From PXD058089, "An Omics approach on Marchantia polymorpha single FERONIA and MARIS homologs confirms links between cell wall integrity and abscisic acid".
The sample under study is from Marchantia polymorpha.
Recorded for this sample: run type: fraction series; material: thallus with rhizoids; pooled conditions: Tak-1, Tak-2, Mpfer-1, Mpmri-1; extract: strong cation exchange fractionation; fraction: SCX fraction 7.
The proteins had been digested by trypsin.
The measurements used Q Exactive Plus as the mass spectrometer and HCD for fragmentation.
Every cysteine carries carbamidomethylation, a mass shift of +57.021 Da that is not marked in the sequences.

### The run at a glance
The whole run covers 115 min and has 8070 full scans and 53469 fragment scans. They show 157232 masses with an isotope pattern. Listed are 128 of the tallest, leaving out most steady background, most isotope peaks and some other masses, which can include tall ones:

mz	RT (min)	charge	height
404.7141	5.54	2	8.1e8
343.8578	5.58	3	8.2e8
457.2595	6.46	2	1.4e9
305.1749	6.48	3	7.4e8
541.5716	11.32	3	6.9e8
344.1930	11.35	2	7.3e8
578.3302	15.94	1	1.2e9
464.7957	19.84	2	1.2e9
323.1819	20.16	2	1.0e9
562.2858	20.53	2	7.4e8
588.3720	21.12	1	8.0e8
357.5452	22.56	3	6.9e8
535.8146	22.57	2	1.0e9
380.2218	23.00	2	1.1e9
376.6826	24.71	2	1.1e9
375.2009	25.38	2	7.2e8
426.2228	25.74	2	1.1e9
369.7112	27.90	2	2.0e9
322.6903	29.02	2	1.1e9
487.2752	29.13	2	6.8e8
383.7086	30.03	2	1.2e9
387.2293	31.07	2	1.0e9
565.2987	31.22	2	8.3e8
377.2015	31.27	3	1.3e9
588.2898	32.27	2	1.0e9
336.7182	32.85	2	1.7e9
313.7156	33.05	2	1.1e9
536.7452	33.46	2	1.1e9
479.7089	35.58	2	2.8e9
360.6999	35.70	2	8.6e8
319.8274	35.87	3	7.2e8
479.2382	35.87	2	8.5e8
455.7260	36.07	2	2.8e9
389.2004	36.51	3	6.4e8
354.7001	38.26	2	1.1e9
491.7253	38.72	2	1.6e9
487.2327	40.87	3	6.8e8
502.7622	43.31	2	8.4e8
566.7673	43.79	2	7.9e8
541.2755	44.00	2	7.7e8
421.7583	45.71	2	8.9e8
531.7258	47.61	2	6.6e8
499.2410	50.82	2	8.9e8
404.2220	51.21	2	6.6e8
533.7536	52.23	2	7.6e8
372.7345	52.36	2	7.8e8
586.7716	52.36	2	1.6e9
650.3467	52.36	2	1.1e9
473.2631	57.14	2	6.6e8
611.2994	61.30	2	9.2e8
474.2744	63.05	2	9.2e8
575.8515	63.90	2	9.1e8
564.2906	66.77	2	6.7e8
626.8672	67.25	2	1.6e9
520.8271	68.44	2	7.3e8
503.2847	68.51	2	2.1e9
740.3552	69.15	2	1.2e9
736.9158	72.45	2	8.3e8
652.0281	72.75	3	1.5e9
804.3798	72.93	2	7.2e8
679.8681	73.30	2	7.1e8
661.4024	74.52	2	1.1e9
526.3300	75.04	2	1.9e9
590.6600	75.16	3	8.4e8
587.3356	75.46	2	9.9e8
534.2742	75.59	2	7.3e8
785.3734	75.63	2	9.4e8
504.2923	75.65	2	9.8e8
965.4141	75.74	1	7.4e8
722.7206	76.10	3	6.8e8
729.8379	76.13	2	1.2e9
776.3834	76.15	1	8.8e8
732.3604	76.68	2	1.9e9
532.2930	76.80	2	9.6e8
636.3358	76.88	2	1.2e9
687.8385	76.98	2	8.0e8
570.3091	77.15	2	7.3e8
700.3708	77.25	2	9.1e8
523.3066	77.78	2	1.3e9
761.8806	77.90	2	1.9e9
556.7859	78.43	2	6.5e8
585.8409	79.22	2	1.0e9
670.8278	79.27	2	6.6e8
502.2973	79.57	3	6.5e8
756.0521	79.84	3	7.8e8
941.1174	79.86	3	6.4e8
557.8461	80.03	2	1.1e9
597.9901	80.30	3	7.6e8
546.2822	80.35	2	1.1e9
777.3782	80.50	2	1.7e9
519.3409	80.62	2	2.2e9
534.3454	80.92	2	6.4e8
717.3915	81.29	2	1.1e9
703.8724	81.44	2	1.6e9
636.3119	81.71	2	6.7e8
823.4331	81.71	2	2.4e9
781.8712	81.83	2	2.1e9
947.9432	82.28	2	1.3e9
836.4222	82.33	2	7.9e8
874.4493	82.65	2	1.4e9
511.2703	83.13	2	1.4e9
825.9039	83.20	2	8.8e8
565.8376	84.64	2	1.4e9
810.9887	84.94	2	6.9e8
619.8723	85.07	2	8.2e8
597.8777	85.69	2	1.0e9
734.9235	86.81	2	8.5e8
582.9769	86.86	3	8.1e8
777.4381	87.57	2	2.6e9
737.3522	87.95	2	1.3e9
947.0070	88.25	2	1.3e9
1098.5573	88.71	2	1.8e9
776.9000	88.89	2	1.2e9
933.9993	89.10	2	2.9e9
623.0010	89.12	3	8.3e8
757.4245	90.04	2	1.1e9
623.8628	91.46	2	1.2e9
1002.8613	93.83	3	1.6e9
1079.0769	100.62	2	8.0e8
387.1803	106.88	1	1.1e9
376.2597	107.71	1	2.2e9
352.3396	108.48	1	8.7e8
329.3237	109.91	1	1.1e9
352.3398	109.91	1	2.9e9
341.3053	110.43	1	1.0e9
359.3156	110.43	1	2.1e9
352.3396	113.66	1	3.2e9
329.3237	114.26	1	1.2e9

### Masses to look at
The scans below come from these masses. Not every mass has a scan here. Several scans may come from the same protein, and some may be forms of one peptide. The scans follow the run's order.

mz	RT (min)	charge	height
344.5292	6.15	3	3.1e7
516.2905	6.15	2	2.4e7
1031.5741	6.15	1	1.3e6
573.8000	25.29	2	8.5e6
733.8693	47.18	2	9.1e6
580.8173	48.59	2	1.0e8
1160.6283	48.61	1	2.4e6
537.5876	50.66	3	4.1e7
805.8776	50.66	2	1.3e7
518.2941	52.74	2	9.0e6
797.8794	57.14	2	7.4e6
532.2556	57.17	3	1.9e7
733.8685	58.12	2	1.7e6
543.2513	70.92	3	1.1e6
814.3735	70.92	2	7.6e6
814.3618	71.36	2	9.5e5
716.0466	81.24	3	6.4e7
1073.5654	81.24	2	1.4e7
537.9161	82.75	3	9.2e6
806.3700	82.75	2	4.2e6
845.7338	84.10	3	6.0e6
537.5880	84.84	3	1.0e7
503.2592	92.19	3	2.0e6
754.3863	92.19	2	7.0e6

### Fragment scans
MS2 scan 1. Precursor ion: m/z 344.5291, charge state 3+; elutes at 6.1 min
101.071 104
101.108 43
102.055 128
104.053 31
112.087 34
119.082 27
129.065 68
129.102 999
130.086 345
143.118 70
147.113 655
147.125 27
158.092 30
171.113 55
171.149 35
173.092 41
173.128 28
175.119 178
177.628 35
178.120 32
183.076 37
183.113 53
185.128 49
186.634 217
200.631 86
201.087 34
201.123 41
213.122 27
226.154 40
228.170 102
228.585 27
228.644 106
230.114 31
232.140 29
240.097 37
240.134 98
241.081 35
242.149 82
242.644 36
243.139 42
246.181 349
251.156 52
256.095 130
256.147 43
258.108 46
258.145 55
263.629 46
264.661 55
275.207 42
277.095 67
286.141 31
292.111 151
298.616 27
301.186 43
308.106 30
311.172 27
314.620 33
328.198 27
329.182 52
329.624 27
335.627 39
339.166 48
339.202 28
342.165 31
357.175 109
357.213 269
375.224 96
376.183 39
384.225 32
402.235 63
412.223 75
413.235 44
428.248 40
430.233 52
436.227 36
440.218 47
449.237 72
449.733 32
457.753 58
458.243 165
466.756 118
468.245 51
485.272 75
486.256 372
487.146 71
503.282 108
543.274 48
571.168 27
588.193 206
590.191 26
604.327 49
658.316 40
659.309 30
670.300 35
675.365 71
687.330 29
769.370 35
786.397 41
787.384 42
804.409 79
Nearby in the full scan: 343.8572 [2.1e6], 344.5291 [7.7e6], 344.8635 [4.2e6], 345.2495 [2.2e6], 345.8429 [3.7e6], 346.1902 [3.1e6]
Explained peaks:
147.113 → y1
246.181 → y2
375.224 → y3
503.282 → y4
604.327 → y5
675.365 → y6
804.409 → y7
466.756 → y8(2+)
228.170 → b2
357.213 → b3
428.248 → b4
329.182 → b6(2+)
786.397 → b7
129.102 → y1-18
130.086 → y1-17
485.272 → y4-18
486.256 → y4-17
243.139 → y4-18(2+)
787.384 → y7-17
457.753 → y8-18(2+)
458.243 → y8-17(2+)
339.202 → b3-18
256.147 → b5-18(2+)
769.370 → b7-17
339.166 → internal QEV-18
357.175 → internal QEV
101.071 → imm. Q
101.108 → imm. K
102.055 → imm. E
Possible peptides:
  VKEATQEVK (prob. 0.99)
Source protein: Uncharacterized protein (AXG93_209s1180, A0A176VHK3)

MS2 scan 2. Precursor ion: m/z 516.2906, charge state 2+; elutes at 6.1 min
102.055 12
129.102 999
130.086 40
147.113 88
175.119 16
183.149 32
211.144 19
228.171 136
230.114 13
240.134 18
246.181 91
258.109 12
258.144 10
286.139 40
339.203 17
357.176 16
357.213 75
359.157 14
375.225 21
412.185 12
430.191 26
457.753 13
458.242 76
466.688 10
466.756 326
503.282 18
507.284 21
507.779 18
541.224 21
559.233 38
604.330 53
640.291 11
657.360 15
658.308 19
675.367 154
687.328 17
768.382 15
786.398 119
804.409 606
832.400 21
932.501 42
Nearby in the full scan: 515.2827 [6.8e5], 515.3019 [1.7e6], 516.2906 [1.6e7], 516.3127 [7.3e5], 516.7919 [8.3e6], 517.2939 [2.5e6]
Same neutral mass as scan 1, in a different charge state and at about the same time. Shared peaks include that scan's y1, y2, y3, y4, y5, y6, y7 and y8(2+).
Explained peaks:
147.113 → y1
246.181 → y2
375.225 → y3
503.282 → y4
604.330 → y5
675.367 → y6
804.409 → y7
932.501 → y8
466.756 → y8(2+)
228.171 → b2
357.213 → b3
657.360 → b6
786.398 → b7
129.102 → y1-18
130.086 → y1-17
457.753 → y8-18(2+)
458.242 → y8-17(2+)
211.144 → b2-17
339.203 → b3-18
768.382 → b7-18
507.284 → precursor-18(2+)
507.779 → precursor-17(2+)
230.114 → internal TQ
240.134 → internal KE-18
258.109 → internal QE
258.144 → internal KE
357.176 → internal QEV
359.157 → internal TQE
430.191 → internal EATQ
102.055 → imm. E
Possible peptides:
  VKEATQEVK (prob. 0.99)
Source protein: Uncharacterized protein (AXG93_209s1180, A0A176VHK3)

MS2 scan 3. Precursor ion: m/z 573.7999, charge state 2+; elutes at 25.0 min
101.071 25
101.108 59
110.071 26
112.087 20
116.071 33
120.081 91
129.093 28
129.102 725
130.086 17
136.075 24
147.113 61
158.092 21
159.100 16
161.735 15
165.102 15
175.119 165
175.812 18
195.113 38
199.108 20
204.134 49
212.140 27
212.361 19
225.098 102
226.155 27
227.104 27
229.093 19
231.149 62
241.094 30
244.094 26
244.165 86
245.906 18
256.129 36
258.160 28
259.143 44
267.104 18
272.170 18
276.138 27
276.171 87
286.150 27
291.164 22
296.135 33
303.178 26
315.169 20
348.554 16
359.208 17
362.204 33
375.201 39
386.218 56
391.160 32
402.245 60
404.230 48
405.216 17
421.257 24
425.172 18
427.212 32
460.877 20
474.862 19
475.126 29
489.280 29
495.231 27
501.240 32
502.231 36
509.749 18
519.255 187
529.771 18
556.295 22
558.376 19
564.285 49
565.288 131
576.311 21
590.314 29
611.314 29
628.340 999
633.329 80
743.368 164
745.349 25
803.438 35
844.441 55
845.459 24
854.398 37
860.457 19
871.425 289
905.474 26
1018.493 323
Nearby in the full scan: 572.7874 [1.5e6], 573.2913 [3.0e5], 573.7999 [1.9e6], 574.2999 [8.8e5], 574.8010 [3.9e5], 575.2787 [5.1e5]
Explained peaks:
175.119 → y1
303.178 → y2
402.245 → y3
628.340 → y5
743.368 → y6
871.425 → y7
1018.493 → y8
509.749 → y8(2+)
276.171 → b2
404.230 → b3
519.255 → b4
745.349 → b6
158.092 → y1-17
286.150 → y2-17
611.314 → y5-17
854.398 → y7-17
427.212 → y7-18(2+)
258.160 → b2-18
259.143 → b2-17
386.218 → b3-18
501.240 → b4-18
502.231 → b4-17
101.108 → a1
565.288 → precursor-17(2+)
199.108 → internal PE-28
227.104 → internal PE
244.094 → internal QD
391.160 → internal FQD
101.071 → imm. Q
112.087 → imm. R-17
120.081 → imm. F
Possible peptides:
  KFQDPEVQR (prob. 0.99)
Source protein: Uncharacterized protein (AXG93_209s1180, A0A176VHK3)

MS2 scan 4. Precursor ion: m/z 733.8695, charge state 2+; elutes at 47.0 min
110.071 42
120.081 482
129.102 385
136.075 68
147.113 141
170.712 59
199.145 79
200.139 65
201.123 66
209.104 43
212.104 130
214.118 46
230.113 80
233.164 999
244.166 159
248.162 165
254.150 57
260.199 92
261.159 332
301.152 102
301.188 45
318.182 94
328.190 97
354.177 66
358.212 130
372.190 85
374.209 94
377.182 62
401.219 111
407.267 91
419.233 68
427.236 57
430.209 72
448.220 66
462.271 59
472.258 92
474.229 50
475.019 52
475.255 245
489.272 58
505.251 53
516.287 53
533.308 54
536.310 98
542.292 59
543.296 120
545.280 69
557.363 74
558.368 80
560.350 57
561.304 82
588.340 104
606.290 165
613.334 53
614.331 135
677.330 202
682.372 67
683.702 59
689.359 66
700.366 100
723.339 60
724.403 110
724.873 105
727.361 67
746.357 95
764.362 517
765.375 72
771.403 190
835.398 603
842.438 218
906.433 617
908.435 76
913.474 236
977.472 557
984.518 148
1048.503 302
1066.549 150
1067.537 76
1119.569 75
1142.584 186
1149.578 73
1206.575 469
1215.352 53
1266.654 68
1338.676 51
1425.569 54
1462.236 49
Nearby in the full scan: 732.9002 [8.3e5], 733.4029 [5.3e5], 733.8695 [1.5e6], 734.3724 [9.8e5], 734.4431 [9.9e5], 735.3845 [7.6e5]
Explained peaks:
147.113 → y1
244.166 → y2
358.212 → y3
505.251 → y4
606.290 → y5
677.330 → y6
764.362 → y7
835.398 → y8
906.433 → y9
977.472 → y10
1048.503 → y11
1206.575 → y13
261.159 → b2
318.182 → b3
419.233 → b4
561.304 → b6
129.102 → y1-18
542.292 → y5-64
613.334 → y6-64
700.366 → y7-64
746.357 → y7-18
771.403 → y8-64
842.438 → y9-64
913.474 → y10-64
984.518 → y11-64
1142.584 → y13-64
401.219 → b4-18
472.258 → b5-18
543.296 → b6-18
614.331 → b7-18
233.164 → a2
533.308 → a6
724.873 → precursor-18(2+)
212.104 → internal NP
214.118 → internal AAA
230.113 → internal GTA
301.152 → internal GTAA
120.081 → imm. F
Possible peptides:
  FIGTAAAASATM(ox)NPK (prob. 0.99)
Source protein: Uncharacterized protein (AXG93_209s1180, A0A176VHK3)

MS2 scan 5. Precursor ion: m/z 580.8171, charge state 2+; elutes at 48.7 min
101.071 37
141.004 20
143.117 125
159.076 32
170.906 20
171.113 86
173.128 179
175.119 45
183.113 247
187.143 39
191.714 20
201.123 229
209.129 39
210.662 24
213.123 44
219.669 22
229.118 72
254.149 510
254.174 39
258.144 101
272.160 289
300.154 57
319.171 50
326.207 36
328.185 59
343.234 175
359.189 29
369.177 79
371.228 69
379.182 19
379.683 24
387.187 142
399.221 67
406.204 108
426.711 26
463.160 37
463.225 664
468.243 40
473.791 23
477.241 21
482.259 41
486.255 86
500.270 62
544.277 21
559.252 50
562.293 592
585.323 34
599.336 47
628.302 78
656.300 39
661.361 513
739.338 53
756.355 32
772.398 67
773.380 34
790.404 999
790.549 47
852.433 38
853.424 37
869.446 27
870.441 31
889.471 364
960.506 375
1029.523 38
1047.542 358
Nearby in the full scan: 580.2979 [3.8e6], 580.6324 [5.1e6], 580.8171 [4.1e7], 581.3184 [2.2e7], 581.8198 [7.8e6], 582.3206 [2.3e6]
Explained peaks:
175.119 → y1
319.171 → y3
406.204 → y4
463.225 → y5
562.293 → y6
661.361 → y7
790.404 → y8
889.471 → y9
960.506 → y10
1047.542 → y11
201.123 → b2
272.160 → b3
371.228 → b4
500.270 → b5
599.336 → b6
544.277 → y6-18
772.398 → y8-18
773.380 → y8-17
1029.523 → y11-18
183.113 → b2-18
254.149 → b3-18
482.259 → b5-18
173.128 → a2
343.234 → a4
143.117 → internal AV-28
159.076 → internal SA
171.113 → internal AV
229.118 → internal VE
258.144 → internal SAV
300.154 → internal AVE
328.185 → internal VEV
387.187 → internal SAVE
399.221 → internal AVEV
Possible peptides:
  ISAVEVVGSGSR (prob. 0.99)
Source protein: Uncharacterized protein (AXG93_209s1180, A0A176VHK3)

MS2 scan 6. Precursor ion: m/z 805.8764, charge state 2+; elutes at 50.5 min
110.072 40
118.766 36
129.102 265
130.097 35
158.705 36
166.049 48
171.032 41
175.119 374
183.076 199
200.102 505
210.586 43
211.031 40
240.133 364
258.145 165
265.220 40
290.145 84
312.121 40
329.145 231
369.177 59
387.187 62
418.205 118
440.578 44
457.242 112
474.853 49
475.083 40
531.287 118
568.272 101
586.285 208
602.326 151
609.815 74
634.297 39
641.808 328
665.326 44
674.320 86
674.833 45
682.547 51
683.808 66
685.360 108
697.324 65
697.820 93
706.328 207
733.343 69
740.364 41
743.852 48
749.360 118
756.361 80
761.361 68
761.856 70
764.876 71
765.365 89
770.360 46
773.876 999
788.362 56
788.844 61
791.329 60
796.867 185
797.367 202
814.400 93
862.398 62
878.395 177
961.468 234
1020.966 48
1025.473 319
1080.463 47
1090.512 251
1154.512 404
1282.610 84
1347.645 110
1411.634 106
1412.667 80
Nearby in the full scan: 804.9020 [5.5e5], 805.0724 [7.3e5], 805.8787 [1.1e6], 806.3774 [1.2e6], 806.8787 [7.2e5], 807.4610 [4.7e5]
Explained peaks:
175.119 → y1
290.145 → y2
418.205 → y3
531.287 → y4
602.326 → y5
749.360 → y6
878.395 → y7
1025.473 → y8
1154.512 → y9
1282.610 → y10
641.808 → y10(2+)
1411.634 → y11
706.328 → y11(2+)
770.360 → y12(2+)
200.102 → b2
329.145 → b3
457.242 → b4
586.285 → b5
733.343 → b6
862.398 → b7
1080.463 → b9
685.360 → y6-64
814.400 → y7-64
961.468 → y8-64
1090.512 → y9-64
1347.645 → y11-64
697.324 → y11-18(2+)
697.820 → y11-17(2+)
761.361 → y12-18(2+)
761.856 → y12-17(2+)
183.076 → b2-17
312.121 → b3-17
568.272 → b5-18
773.876 → precursor-64(2+)
796.867 → precursor-18(2+)
797.367 → precursor-17(2+)
240.133 → internal EK-18
258.145 → internal EK
369.177 → internal EKE-18
387.187 → internal EKE
Possible peptides:
  AQEKEFEM(ox)ALQDR (prob. 0.99)
Source protein: Uncharacterized protein (AXG93_209s1180, A0A176VHK3)

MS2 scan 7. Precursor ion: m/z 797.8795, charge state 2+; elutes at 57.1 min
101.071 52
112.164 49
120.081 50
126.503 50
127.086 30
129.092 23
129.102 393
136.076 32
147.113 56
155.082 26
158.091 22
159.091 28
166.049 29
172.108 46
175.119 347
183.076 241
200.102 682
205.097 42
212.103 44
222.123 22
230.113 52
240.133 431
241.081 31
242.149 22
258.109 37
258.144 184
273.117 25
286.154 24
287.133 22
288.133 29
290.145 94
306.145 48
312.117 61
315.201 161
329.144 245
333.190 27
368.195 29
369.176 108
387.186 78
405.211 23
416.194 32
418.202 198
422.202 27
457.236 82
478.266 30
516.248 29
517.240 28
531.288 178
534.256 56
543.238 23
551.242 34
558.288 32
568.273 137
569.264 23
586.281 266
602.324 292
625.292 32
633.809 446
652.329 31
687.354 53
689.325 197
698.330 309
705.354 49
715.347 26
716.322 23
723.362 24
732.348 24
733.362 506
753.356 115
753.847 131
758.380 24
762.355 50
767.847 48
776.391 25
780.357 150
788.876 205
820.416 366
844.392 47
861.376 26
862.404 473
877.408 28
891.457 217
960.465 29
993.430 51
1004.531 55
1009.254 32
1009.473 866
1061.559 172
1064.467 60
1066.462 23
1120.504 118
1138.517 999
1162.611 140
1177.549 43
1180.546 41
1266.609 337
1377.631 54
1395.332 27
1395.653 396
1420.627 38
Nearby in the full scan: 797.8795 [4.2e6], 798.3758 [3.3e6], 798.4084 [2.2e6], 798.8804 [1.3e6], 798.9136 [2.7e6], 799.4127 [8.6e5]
Relative to scan 6, this peptide measures about 15.99 Da lighter. Recurring here: that scan's b3, b4, b5, y1, y2, y3, y4 and y5. Moved by the same mass, divided by the ion's charge: that scan's b9 to 1064.467, y8 to 1009.473, y9 to 1138.517, y10 to 1266.609, y10(2+) to 633.809.
Explained peaks:
175.119 → y1
290.145 → y2
418.202 → y3
531.288 → y4
602.324 → y5
1009.473 → y8
1138.517 → y9
1266.609 → y10
633.809 → y10(2+)
1395.653 → y11
698.330 → y11(2+)
762.355 → y12(2+)
200.102 → b2
329.144 → b3
457.236 → b4
586.281 → b5
993.430 → b8
1064.467 → b9
1177.549 → b10
1420.627 → b12
158.091 → y1-17
273.117 → y2-17
1120.504 → y9-18
625.292 → y10-17(2+)
1377.631 → y11-18
689.325 → y11-18(2+)
753.356 → y12-18(2+)
753.847 → y12-17(2+)
183.076 → b2-17
312.117 → b3-17
568.273 → b5-18
716.322 → b6-17
172.108 → a2
558.288 → a5
788.876 → precursor-18(2+)
230.113 → internal QE-28
240.133 → internal EK-18
242.149 → internal LQ
258.109 → internal QE
258.144 → internal EK
369.176 → internal EKE-18
387.186 → internal EKE
405.211 → internal KEF
534.256 → internal EKEF
101.071 → imm. Q
120.081 → imm. F
Possible peptides:
  AQEKEFEMALQDR (prob. 0.99)
Source protein: Uncharacterized protein (AXG93_209s1180, A0A176VHK3)
Probably co-isolated: FGTQTGLAPGSTYPAK, charge 2, m/z 798.41; its peaks: y1 147.113, b2 205.097, b3 306.145, y3 315.201, y4 478.266, b7 705.354, y7 723.362, b8 776.391, y8 820.416, y9 891.457, y10 1004.531, y11 1061.559, y12 1162.611

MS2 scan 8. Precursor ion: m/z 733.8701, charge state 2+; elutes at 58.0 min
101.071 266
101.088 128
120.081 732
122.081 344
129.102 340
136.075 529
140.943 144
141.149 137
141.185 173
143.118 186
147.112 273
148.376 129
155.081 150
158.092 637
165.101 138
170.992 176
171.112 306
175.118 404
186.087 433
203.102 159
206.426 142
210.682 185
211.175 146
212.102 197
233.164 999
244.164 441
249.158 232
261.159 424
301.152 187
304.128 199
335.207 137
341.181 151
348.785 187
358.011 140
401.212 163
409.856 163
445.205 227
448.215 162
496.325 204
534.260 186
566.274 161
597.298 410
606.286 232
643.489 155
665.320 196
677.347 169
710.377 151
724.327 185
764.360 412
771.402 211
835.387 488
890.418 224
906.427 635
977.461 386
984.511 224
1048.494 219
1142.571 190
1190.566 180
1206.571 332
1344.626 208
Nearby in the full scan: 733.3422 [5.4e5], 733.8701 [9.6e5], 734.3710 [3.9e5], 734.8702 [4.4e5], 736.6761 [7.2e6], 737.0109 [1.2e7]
The same precursor as scan 4, but 11 min later. The peaks in common include scan 4's y2, y5, y7, y8, y9, y10, y11 and y13.
Explained peaks:
147.112 → y1
244.164 → y2
606.286 → y5
764.360 → y7
835.387 → y8
906.427 → y9
977.461 → y10
1048.494 → y11
1206.571 → y13
261.159 → b2
129.102 → y1-18
341.181 → y3-17
445.205 → y9-17(2+)
566.274 → y12-18(2+)
1142.571 → y13-64
401.212 → b4-18
233.164 → a2
120.081 → imm. F
Possible peptides:
  FIGTAAAASATM(ox)NPK (prob. 0.99)
Source protein: Uncharacterized protein (AXG93_209s1180, A0A176VHK3)

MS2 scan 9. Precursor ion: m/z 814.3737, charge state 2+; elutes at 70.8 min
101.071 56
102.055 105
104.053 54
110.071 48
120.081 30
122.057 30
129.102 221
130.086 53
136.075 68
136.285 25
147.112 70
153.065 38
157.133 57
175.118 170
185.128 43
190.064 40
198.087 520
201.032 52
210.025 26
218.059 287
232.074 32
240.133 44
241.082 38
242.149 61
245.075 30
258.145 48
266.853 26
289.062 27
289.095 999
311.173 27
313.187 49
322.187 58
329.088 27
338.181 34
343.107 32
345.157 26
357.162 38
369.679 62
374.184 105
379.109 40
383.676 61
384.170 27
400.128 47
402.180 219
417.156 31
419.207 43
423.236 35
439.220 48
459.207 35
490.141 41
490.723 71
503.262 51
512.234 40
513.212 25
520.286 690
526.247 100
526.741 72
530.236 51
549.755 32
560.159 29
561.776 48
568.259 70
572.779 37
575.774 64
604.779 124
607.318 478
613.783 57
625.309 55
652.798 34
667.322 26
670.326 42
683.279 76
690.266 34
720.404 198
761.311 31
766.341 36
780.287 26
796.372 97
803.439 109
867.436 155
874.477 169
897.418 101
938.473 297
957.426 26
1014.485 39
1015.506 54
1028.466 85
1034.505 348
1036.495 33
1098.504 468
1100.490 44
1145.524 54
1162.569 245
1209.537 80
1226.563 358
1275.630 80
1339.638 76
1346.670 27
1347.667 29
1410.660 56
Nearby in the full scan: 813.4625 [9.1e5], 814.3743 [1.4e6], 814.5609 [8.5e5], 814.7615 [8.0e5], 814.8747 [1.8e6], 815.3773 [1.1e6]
Explained peaks:
175.118 → y1
322.187 → y2
423.236 → y3
520.286 → y4
607.318 → y5
720.404 → y6
867.436 → y7
938.473 → y8
1098.504 → y9
549.755 → y9(2+)
1226.563 → y10
613.783 → y10(2+)
1339.638 → y11
670.326 → y11(2+)
218.059 → b2
289.095 → b3
402.180 → b4
530.236 → b5
690.266 → b6
761.311 → b7
503.262 → y4-17
803.439 → y7-64
874.477 → y8-64
1034.505 → y9-64
1162.569 → y10-64
1209.537 → y10-17
604.779 → y10-18(2+)
384.170 → b4-18
513.212 → b5-17
957.426 → b9-64
190.064 → a2
374.184 → a4
157.133 → internal AL-28
185.128 → internal AL
232.074 → internal CA
242.149 → internal LQ
313.187 → internal ALQ
345.157 → internal CAL
379.109 → internal CAM(ox)
101.071 → imm. Q
104.053 → imm. M
120.081 → imm. F
Possible peptides:
  GCALQCAM(ox)LSPTFR (prob. 0.99)
Source protein: Uncharacterized protein (AXG93_209s1180, A0A176VHK3)

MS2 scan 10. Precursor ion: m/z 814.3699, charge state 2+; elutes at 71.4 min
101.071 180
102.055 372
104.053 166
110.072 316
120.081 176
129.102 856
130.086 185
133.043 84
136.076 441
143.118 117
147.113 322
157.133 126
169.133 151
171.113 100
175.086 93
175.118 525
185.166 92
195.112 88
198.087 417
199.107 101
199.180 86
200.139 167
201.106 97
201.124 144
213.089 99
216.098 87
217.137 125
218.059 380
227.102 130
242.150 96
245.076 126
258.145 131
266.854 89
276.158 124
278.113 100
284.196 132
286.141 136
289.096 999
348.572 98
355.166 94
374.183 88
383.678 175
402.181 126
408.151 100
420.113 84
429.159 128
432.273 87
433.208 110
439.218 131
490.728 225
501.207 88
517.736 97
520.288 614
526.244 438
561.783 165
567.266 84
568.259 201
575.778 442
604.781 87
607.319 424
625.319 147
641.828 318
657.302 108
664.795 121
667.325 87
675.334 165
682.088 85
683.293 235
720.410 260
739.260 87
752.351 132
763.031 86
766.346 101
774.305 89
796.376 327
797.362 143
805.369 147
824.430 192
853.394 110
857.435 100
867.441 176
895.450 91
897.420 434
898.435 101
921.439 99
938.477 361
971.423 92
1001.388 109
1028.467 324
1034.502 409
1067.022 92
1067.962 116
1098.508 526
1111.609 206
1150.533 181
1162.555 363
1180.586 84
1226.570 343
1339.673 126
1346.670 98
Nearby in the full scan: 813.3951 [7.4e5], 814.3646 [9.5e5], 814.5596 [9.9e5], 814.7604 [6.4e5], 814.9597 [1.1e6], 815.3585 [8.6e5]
Same precursor as scan 9. Shared peaks include scan 9's y1, y4, y5, y6, y7, y8, y9 and y10.
Explained peaks:
175.118 → y1
520.288 → y4
607.319 → y5
720.410 → y6
867.441 → y7
938.477 → y8
1098.508 → y9
1226.570 → y10
218.059 → b2
289.096 → b3
402.181 → b4
921.439 → y8-17
1034.502 → y9-64
604.781 → y10-18(2+)
374.183 → a4
805.369 → precursor-18(2+)
286.141 → internal SPT
433.208 → internal SPTF
101.071 → imm. Q
104.053 → imm. M
120.081 → imm. F
133.043 → imm. C(cam)
Possible peptides:
  GCALQCAM(ox)LSPTFR (prob. 0.99)
Source protein: Uncharacterized protein (AXG93_209s1180, A0A176VHK3)

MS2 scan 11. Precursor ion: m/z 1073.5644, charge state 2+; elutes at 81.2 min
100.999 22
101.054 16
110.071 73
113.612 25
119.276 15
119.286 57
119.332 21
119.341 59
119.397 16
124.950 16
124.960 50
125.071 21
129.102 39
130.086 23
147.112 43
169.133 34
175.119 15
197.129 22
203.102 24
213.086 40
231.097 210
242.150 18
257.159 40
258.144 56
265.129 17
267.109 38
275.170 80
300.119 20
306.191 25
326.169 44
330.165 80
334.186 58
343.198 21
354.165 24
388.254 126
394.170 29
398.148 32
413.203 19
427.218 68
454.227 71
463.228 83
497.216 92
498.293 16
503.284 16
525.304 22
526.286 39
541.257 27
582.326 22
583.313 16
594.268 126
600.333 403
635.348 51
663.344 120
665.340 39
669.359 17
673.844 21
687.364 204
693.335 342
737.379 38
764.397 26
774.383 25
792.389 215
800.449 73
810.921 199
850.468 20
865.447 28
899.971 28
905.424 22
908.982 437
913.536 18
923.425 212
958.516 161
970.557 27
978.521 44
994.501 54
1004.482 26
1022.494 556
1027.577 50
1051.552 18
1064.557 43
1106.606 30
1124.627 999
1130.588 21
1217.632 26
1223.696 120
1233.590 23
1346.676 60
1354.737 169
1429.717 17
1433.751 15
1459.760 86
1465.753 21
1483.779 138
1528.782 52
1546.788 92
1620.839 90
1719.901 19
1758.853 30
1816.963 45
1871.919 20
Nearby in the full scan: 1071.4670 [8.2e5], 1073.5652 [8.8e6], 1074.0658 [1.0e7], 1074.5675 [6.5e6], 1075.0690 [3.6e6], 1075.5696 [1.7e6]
Explained peaks:
147.112 → y1
275.170 → y2
388.254 → y3
503.284 → y4
600.333 → y5
687.364 → y6
800.449 → y7
913.536 → y8
970.557 → y9
1027.577 → y10
1124.627 → y11
1223.696 → y12
1354.737 → y13
1483.779 → y14
1620.839 → y15
810.921 → y15(2+)
1719.901 → y16
1816.963 → y17
908.982 → y17(2+)
958.516 → y18(2+)
231.097 → b2
330.165 → b3
427.218 → b4
526.286 → b5
663.344 → b6
792.389 → b7
923.425 → b8
1022.494 → b9
1233.590 → b12
1346.676 → b13
673.844 → b13(2+)
1459.760 → b14
1546.788 → b15
1758.853 → b17
129.102 → y1-18
130.086 → y1-17
257.159 → y2-18
258.144 → y2-17
582.326 → y5-18
583.313 → y5-17
669.359 → y6-18
899.971 → y17-18(2+)
213.086 → b2-18
774.383 → b7-18
905.424 → b8-18
1004.482 → b9-18
1528.782 → b15-18
203.102 → a2
498.293 → a5
635.348 → a6
994.501 → a9
1064.557 → precursor-18(2+)
169.133 → internal VP-28
197.129 → internal VP
242.150 → internal LQ
267.109 → internal HE
300.119 → internal SPD
326.169 → internal EVP
334.186 → internal PVH
398.148 → internal HEM
413.203 → internal LSPD
454.227 → internal PDLQ
463.228 → internal PVHE
497.216 → internal VHEM
525.304 → internal PGGLLS
594.268 → internal PVHEM
693.335 → internal PVHEMV
110.071 → imm. H
Possible peptides:
  TEVPVHEMVPGGLLSPDLQK (prob. 0.99)
Source protein: Uncharacterized protein (AXG93_209s1180, A0A176VHK3)

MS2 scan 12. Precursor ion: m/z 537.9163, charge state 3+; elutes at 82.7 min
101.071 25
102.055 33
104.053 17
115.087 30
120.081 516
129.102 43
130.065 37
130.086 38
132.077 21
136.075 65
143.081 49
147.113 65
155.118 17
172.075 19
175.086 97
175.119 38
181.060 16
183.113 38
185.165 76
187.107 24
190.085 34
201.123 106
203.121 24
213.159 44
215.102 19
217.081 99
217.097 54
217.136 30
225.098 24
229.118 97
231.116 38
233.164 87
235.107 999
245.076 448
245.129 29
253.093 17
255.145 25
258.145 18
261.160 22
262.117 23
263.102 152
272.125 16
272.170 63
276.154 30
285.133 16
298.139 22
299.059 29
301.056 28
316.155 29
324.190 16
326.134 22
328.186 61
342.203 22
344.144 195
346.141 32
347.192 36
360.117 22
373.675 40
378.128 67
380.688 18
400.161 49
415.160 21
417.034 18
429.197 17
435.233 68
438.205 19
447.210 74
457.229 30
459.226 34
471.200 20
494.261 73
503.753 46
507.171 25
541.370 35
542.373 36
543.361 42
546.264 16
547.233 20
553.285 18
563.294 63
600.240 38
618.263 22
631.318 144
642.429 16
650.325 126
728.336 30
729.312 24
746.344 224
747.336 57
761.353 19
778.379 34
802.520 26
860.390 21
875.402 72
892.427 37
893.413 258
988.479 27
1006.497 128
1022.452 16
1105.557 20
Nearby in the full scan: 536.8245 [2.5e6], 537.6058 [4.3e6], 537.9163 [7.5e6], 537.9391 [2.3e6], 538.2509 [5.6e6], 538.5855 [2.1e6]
Explained peaks:
147.113 → y1
276.154 → y2
347.192 → y3
494.261 → y4
631.318 → y5
746.344 → y6
373.675 → y6(2+)
893.413 → y7
447.210 → y7(2+)
1006.497 → y8
503.753 → y8(2+)
1105.557 → y9
553.285 → y9(2+)
263.102 → b2
378.128 → b3
507.171 → b4
129.102 → y1-18
130.086 → y1-17
258.145 → y2-18
728.336 → y6-18
729.312 → y6-17
875.402 → y7-18
438.205 → y7-18(2+)
988.479 → y8-18
360.117 → b3-18
235.107 → a2
185.165 → internal VL-28
201.123 → internal EV-28
213.159 → internal VL
217.081 → internal DE-28
225.098 → internal N(deam)H-28
229.118 → internal EV
233.164 → internal LF-28
245.076 → internal DE
253.093 → internal N(deam)H
261.160 → internal LF
285.133 → internal HF
324.190 → internal EVL-18
326.134 → internal DEV-18
342.203 → internal EVL
344.144 → internal DEV
400.161 → internal FN(deam)H
457.229 → internal DEVL
471.200 → internal N(deam)HFA
102.055 → imm. E
120.081 → imm. F
Possible peptides:
  DFDEVLFN(deam)HFAEK (prob. 0.99)
Source protein: Uncharacterized protein (AXG93_209s1180, A0A176VHK3)

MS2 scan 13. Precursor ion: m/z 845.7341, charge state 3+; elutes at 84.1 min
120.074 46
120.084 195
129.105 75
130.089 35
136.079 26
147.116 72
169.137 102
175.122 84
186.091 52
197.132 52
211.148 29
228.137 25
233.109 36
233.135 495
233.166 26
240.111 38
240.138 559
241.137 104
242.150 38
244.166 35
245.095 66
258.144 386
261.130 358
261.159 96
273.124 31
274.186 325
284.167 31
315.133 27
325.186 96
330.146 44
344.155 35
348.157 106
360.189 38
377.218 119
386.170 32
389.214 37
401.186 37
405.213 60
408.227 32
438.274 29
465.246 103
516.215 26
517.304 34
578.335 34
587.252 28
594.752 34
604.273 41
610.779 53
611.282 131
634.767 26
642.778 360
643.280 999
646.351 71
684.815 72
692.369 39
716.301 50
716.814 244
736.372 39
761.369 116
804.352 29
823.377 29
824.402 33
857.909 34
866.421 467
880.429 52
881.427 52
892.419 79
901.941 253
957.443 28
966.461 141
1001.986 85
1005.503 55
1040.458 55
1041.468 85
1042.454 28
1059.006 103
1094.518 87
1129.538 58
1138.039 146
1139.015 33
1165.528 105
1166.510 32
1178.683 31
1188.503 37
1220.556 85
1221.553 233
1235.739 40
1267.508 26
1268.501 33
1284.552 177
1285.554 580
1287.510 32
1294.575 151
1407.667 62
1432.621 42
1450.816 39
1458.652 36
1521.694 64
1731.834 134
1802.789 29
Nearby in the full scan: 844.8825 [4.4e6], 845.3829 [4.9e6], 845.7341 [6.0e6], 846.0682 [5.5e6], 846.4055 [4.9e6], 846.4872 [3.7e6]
Explained peaks:
175.122 → y1
274.186 → y2
389.214 → y3
517.304 → y4
646.351 → y5
761.369 → y6
892.419 → y7
1005.503 → y8
1165.528 → y9
1294.575 → y10
1407.667 → y11
1521.694 → y12
1731.834 → y14
866.421 → y14(2+)
901.941 → y15(2+)
966.461 → y16(2+)
1001.986 → y17(2+)
1059.006 → y18(2+)
1094.518 → y19(2+)
1138.039 → y20(2+)
261.130 → b2
348.157 → b3
604.273 → b6
804.352 → b8
857.909 → y14-17(2+)
957.443 → y16-18(2+)
1129.538 → y20-17(2+)
330.146 → b3-18
401.186 → b4-18
516.215 → b5-17
587.252 → b6-17
233.135 → a2
824.402 → precursor-64(3+)
325.186 → internal PLN
344.155 → internal SANA
Possible peptides:
  M(ox)LSANAEAPLNIECLMDEKDVR (prob. 0.99)
Source protein: Uncharacterized protein (AXG93_209s1180, A0A176VHK3)
Probably co-isolated: GSLFPMCGM(ox)NLGFNK, charge 2, m/z 844.88; its peaks: b3 258.144, b4 405.213, y4 465.246, y6 692.369, y11 1284.552

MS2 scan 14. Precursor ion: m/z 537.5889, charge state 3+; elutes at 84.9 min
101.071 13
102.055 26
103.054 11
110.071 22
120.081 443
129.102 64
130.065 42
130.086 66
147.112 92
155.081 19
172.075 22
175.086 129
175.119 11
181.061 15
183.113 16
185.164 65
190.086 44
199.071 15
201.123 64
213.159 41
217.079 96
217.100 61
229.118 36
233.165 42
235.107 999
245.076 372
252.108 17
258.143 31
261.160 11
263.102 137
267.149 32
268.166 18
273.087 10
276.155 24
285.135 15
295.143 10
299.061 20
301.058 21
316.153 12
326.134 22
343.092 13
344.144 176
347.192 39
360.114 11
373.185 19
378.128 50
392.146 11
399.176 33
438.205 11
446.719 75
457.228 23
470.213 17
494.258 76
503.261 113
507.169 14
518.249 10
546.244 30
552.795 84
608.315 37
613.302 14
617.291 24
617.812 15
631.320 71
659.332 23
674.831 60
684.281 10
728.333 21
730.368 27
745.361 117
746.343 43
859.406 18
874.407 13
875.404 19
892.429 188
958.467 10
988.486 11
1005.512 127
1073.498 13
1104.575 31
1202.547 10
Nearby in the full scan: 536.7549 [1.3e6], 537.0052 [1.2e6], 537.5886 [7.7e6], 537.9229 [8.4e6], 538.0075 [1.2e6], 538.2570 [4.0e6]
Against scan 12, this peptide measures about 0.98 Da lighter. Recurring here: scan 12's b2, b3, b4, y1, y2, y3, y4 and y5. Moved by the same mass, divided by the ion's charge: scan 12's y6 to 745.361, y6(2+) to 373.185, y7 to 892.429, y7(2+) to 446.719, y8 to 1005.512.
Explained peaks:
147.112 → y1
276.155 → y2
347.192 → y3
494.258 → y4
631.320 → y5
745.361 → y6
373.185 → y6(2+)
892.429 → y7
446.719 → y7(2+)
1005.512 → y8
503.261 → y8(2+)
1104.575 → y9
552.795 → y9(2+)
674.831 → y11(2+)
263.102 → b2
378.128 → b3
507.169 → b4
129.102 → y1-18
130.086 → y1-17
258.143 → y2-18
728.333 → y6-17
875.404 → y7-17
438.205 → y7-17(2+)
988.486 → y8-17
608.315 → y10-18(2+)
360.114 → b3-18
235.107 → a2
185.164 → internal VL-28
201.123 → internal EV-28
213.159 → internal VL
217.079 → internal DE-28
229.118 → internal EV
233.165 → internal LF-28
245.076 → internal DE
252.108 → internal NH
261.160 → internal LF
285.135 → internal HF
326.134 → internal DEV-18
344.144 → internal DEV
392.146 → internal FDE
399.176 → internal FNH
457.228 → internal DEVL
470.213 → internal NHFA
546.244 → internal FNHF
102.055 → imm. E
110.071 → imm. H
120.081 → imm. F
Possible peptides:
  DFDEVLFNHFAEK (prob. 0.99)
Source protein: Uncharacterized protein (AXG93_209s1180, A0A176VHK3)

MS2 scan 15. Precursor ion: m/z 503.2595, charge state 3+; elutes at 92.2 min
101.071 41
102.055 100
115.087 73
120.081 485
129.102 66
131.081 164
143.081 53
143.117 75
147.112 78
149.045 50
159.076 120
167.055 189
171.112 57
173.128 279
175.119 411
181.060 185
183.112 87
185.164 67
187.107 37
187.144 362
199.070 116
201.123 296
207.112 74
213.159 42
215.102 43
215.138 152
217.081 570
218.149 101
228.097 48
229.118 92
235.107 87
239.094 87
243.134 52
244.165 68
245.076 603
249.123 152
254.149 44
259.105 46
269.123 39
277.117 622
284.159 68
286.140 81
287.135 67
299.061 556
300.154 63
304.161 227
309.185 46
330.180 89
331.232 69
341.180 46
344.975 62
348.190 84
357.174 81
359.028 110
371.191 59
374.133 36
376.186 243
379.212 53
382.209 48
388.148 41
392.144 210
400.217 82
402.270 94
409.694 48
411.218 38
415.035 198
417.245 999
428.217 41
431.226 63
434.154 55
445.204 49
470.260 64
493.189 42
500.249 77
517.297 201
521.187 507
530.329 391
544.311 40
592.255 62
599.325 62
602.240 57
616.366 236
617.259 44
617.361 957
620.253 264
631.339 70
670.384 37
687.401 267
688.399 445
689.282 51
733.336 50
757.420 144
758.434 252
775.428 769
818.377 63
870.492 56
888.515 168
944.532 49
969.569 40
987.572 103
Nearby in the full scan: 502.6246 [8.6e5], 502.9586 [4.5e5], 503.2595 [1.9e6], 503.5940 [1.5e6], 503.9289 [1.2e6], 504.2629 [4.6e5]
Explained peaks:
175.119 → y1
304.161 → y2
417.245 → y3
530.329 → y4
617.361 → y5
309.185 → y5(2+)
688.399 → y6
775.428 → y7
888.515 → y8
987.572 → y9
245.076 → b2
392.144 → b3
521.187 → b4
620.253 → b5
733.336 → b6
287.135 → y2-17
400.217 → y3-17
670.384 → y6-18
757.420 → y7-18
379.212 → y7-18(2+)
969.569 → y9-18
374.133 → b3-18
602.240 → b5-18
217.081 → a2
493.189 → a4
131.081 → internal SA-28
159.076 → internal SA
173.128 → internal LS-28
183.112 → internal LS-18
185.164 → internal VL-28
201.123 → internal LS
213.159 → internal VL
229.118 → internal EV
243.134 → internal LE
249.123 → internal EF-28
259.105 → internal EF-18
277.117 → internal EF
376.186 → internal FEV
102.055 → imm. E
120.081 → imm. F
Possible peptides:
  DEFEVLSASILER (prob. 0.99)
Source protein: Uncharacterized protein (AXG93_209s1180, A0A176VHK3)
Probably co-isolated: TLSFISVAAVDALAK, charge 3, m/z 502.62; its peaks: y1 147.112, b2 215.138, y2 218.149, y3 331.232, y4 402.270, y5 517.297, y6 616.366, y7 687.401, y8 758.434

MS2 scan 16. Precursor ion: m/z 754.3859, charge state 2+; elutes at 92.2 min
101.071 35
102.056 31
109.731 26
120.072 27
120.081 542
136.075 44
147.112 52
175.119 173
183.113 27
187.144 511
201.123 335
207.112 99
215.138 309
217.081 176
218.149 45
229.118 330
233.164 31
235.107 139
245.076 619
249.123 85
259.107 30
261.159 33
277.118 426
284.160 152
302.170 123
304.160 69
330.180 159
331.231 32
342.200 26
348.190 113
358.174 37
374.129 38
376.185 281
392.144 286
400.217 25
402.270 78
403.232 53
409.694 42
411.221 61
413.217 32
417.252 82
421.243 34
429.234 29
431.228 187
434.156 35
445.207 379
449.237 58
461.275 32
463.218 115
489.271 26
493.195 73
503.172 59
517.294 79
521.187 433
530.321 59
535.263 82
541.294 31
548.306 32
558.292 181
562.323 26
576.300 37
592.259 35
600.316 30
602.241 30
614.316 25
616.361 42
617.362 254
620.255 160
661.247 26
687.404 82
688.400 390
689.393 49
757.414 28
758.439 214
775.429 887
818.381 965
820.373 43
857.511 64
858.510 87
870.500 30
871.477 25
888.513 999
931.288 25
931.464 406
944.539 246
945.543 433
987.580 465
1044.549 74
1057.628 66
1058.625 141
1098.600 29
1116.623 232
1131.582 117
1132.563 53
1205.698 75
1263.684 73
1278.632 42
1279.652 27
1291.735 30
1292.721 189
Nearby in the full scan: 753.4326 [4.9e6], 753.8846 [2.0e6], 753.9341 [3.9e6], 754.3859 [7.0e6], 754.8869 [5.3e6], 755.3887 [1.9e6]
Same neutral mass as scan 15, in a different charge state and at about the same time. Shared peaks include that scan's b5, y1, y2, y5, y6, y7, y8 and y9.
Explained peaks:
175.119 → y1
304.160 → y2
617.362 → y5
688.400 → y6
775.429 → y7
888.513 → y8
987.580 → y9
1116.623 → y10
1263.684 → y11
245.076 → b2
392.144 → b3
521.187 → b4
620.255 → b5
820.373 → b7
400.217 → y3-17
757.414 → y7-18
870.500 → y8-18
374.129 → b3-18
503.172 → b4-18
602.241 → b5-18
217.081 → a2
493.195 → a4
592.259 → a5
183.113 → internal LS-18
201.123 → internal LS
229.118 → internal EV
249.123 → internal EF-28
259.107 → internal EF-18
277.118 → internal EF
342.200 → internal EVL
358.174 → internal FEV-18
376.185 → internal FEV
429.234 → internal EVLS
489.271 → internal FEVL
102.056 → imm. E
120.081 → imm. F
Possible peptides:
  DEFEVLSASILER (prob. 0.99)
Source protein: Uncharacterized protein (AXG93_209s1180, A0A176VHK3)
Probably co-isolated: TLSFISVAAVDALAK, charge 2, m/z 753.43; its peaks: y1 147.112, b2 215.138, y2 218.149, b3 302.170, y3 331.231, y4 402.270, b4 449.237, y5 517.294, b5 562.323, y6 616.361, y7 687.404, y8 758.439, y9 857.511, y10 944.539, y11 1057.628

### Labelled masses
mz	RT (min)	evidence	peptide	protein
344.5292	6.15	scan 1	VKEATQEVK	Uncharacterized protein (A0A176VHK3)
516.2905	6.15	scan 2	VKEATQEVK	Uncharacterized protein (A0A176VHK3)
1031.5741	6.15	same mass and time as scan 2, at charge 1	VKEATQEVK	Uncharacterized protein (A0A176VHK3)
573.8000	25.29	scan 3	KFQDPEVQR	Uncharacterized protein (A0A176VHK3)
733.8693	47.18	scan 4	FIGTAAAASATM(ox)NPK	Uncharacterized protein (A0A176VHK3)
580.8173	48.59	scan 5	ISAVEVVGSGSR	Uncharacterized protein (A0A176VHK3)
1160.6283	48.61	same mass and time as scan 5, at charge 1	ISAVEVVGSGSR	Uncharacterized protein (A0A176VHK3)
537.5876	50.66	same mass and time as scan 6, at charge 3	AQEKEFEM(ox)ALQDR	Uncharacterized protein (A0A176VHK3)
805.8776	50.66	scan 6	AQEKEFEM(ox)ALQDR	Uncharacterized protein (A0A176VHK3)
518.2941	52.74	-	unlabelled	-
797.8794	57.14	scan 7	AQEKEFEMALQDR	Uncharacterized protein (A0A176VHK3)
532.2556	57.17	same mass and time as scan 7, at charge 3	AQEKEFEMALQDR	Uncharacterized protein (A0A176VHK3)
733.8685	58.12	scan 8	FIGTAAAASATM(ox)NPK	Uncharacterized protein (A0A176VHK3)
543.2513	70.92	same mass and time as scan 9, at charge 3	GCALQCAM(ox)LSPTFR	Uncharacterized protein (A0A176VHK3)
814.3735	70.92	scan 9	GCALQCAM(ox)LSPTFR	Uncharacterized protein (A0A176VHK3)
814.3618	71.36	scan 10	GCALQCAM(ox)LSPTFR	Uncharacterized protein (A0A176VHK3)
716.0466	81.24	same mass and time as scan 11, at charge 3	TEVPVHEMVPGGLLSPDLQK	Uncharacterized protein (A0A176VHK3)
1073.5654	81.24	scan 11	TEVPVHEMVPGGLLSPDLQK	Uncharacterized protein (A0A176VHK3)
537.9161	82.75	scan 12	DFDEVLFN(deam)HFAEK	Uncharacterized protein (A0A176VHK3)
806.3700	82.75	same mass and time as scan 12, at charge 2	DFDEVLFN(deam)HFAEK	Uncharacterized protein (A0A176VHK3)
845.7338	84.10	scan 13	M(ox)LSANAEAPLNIECLMDEKDVR	Uncharacterized protein (A0A176VHK3)
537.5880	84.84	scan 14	DFDEVLFNHFAEK	Uncharacterized protein (A0A176VHK3)
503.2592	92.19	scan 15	DEFEVLSASILER	Uncharacterized protein (A0A176VHK3)
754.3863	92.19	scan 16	DEFEVLSASILER	Uncharacterized protein (A0A176VHK3)

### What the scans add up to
- Scans 1, 2, 3, 4, 5, 6, 7, 8, 9, 10, 11, 12, 13, 14, 15 and 16: 10 peptides of Uncharacterized protein (AXG93_209s1180, A0A176VHK3). These scans cover residues 47-61, 74-82, 233-245, 274-295, 301-313, 332-343, 372-385, 512-520 and 579-611 of its 842 residues.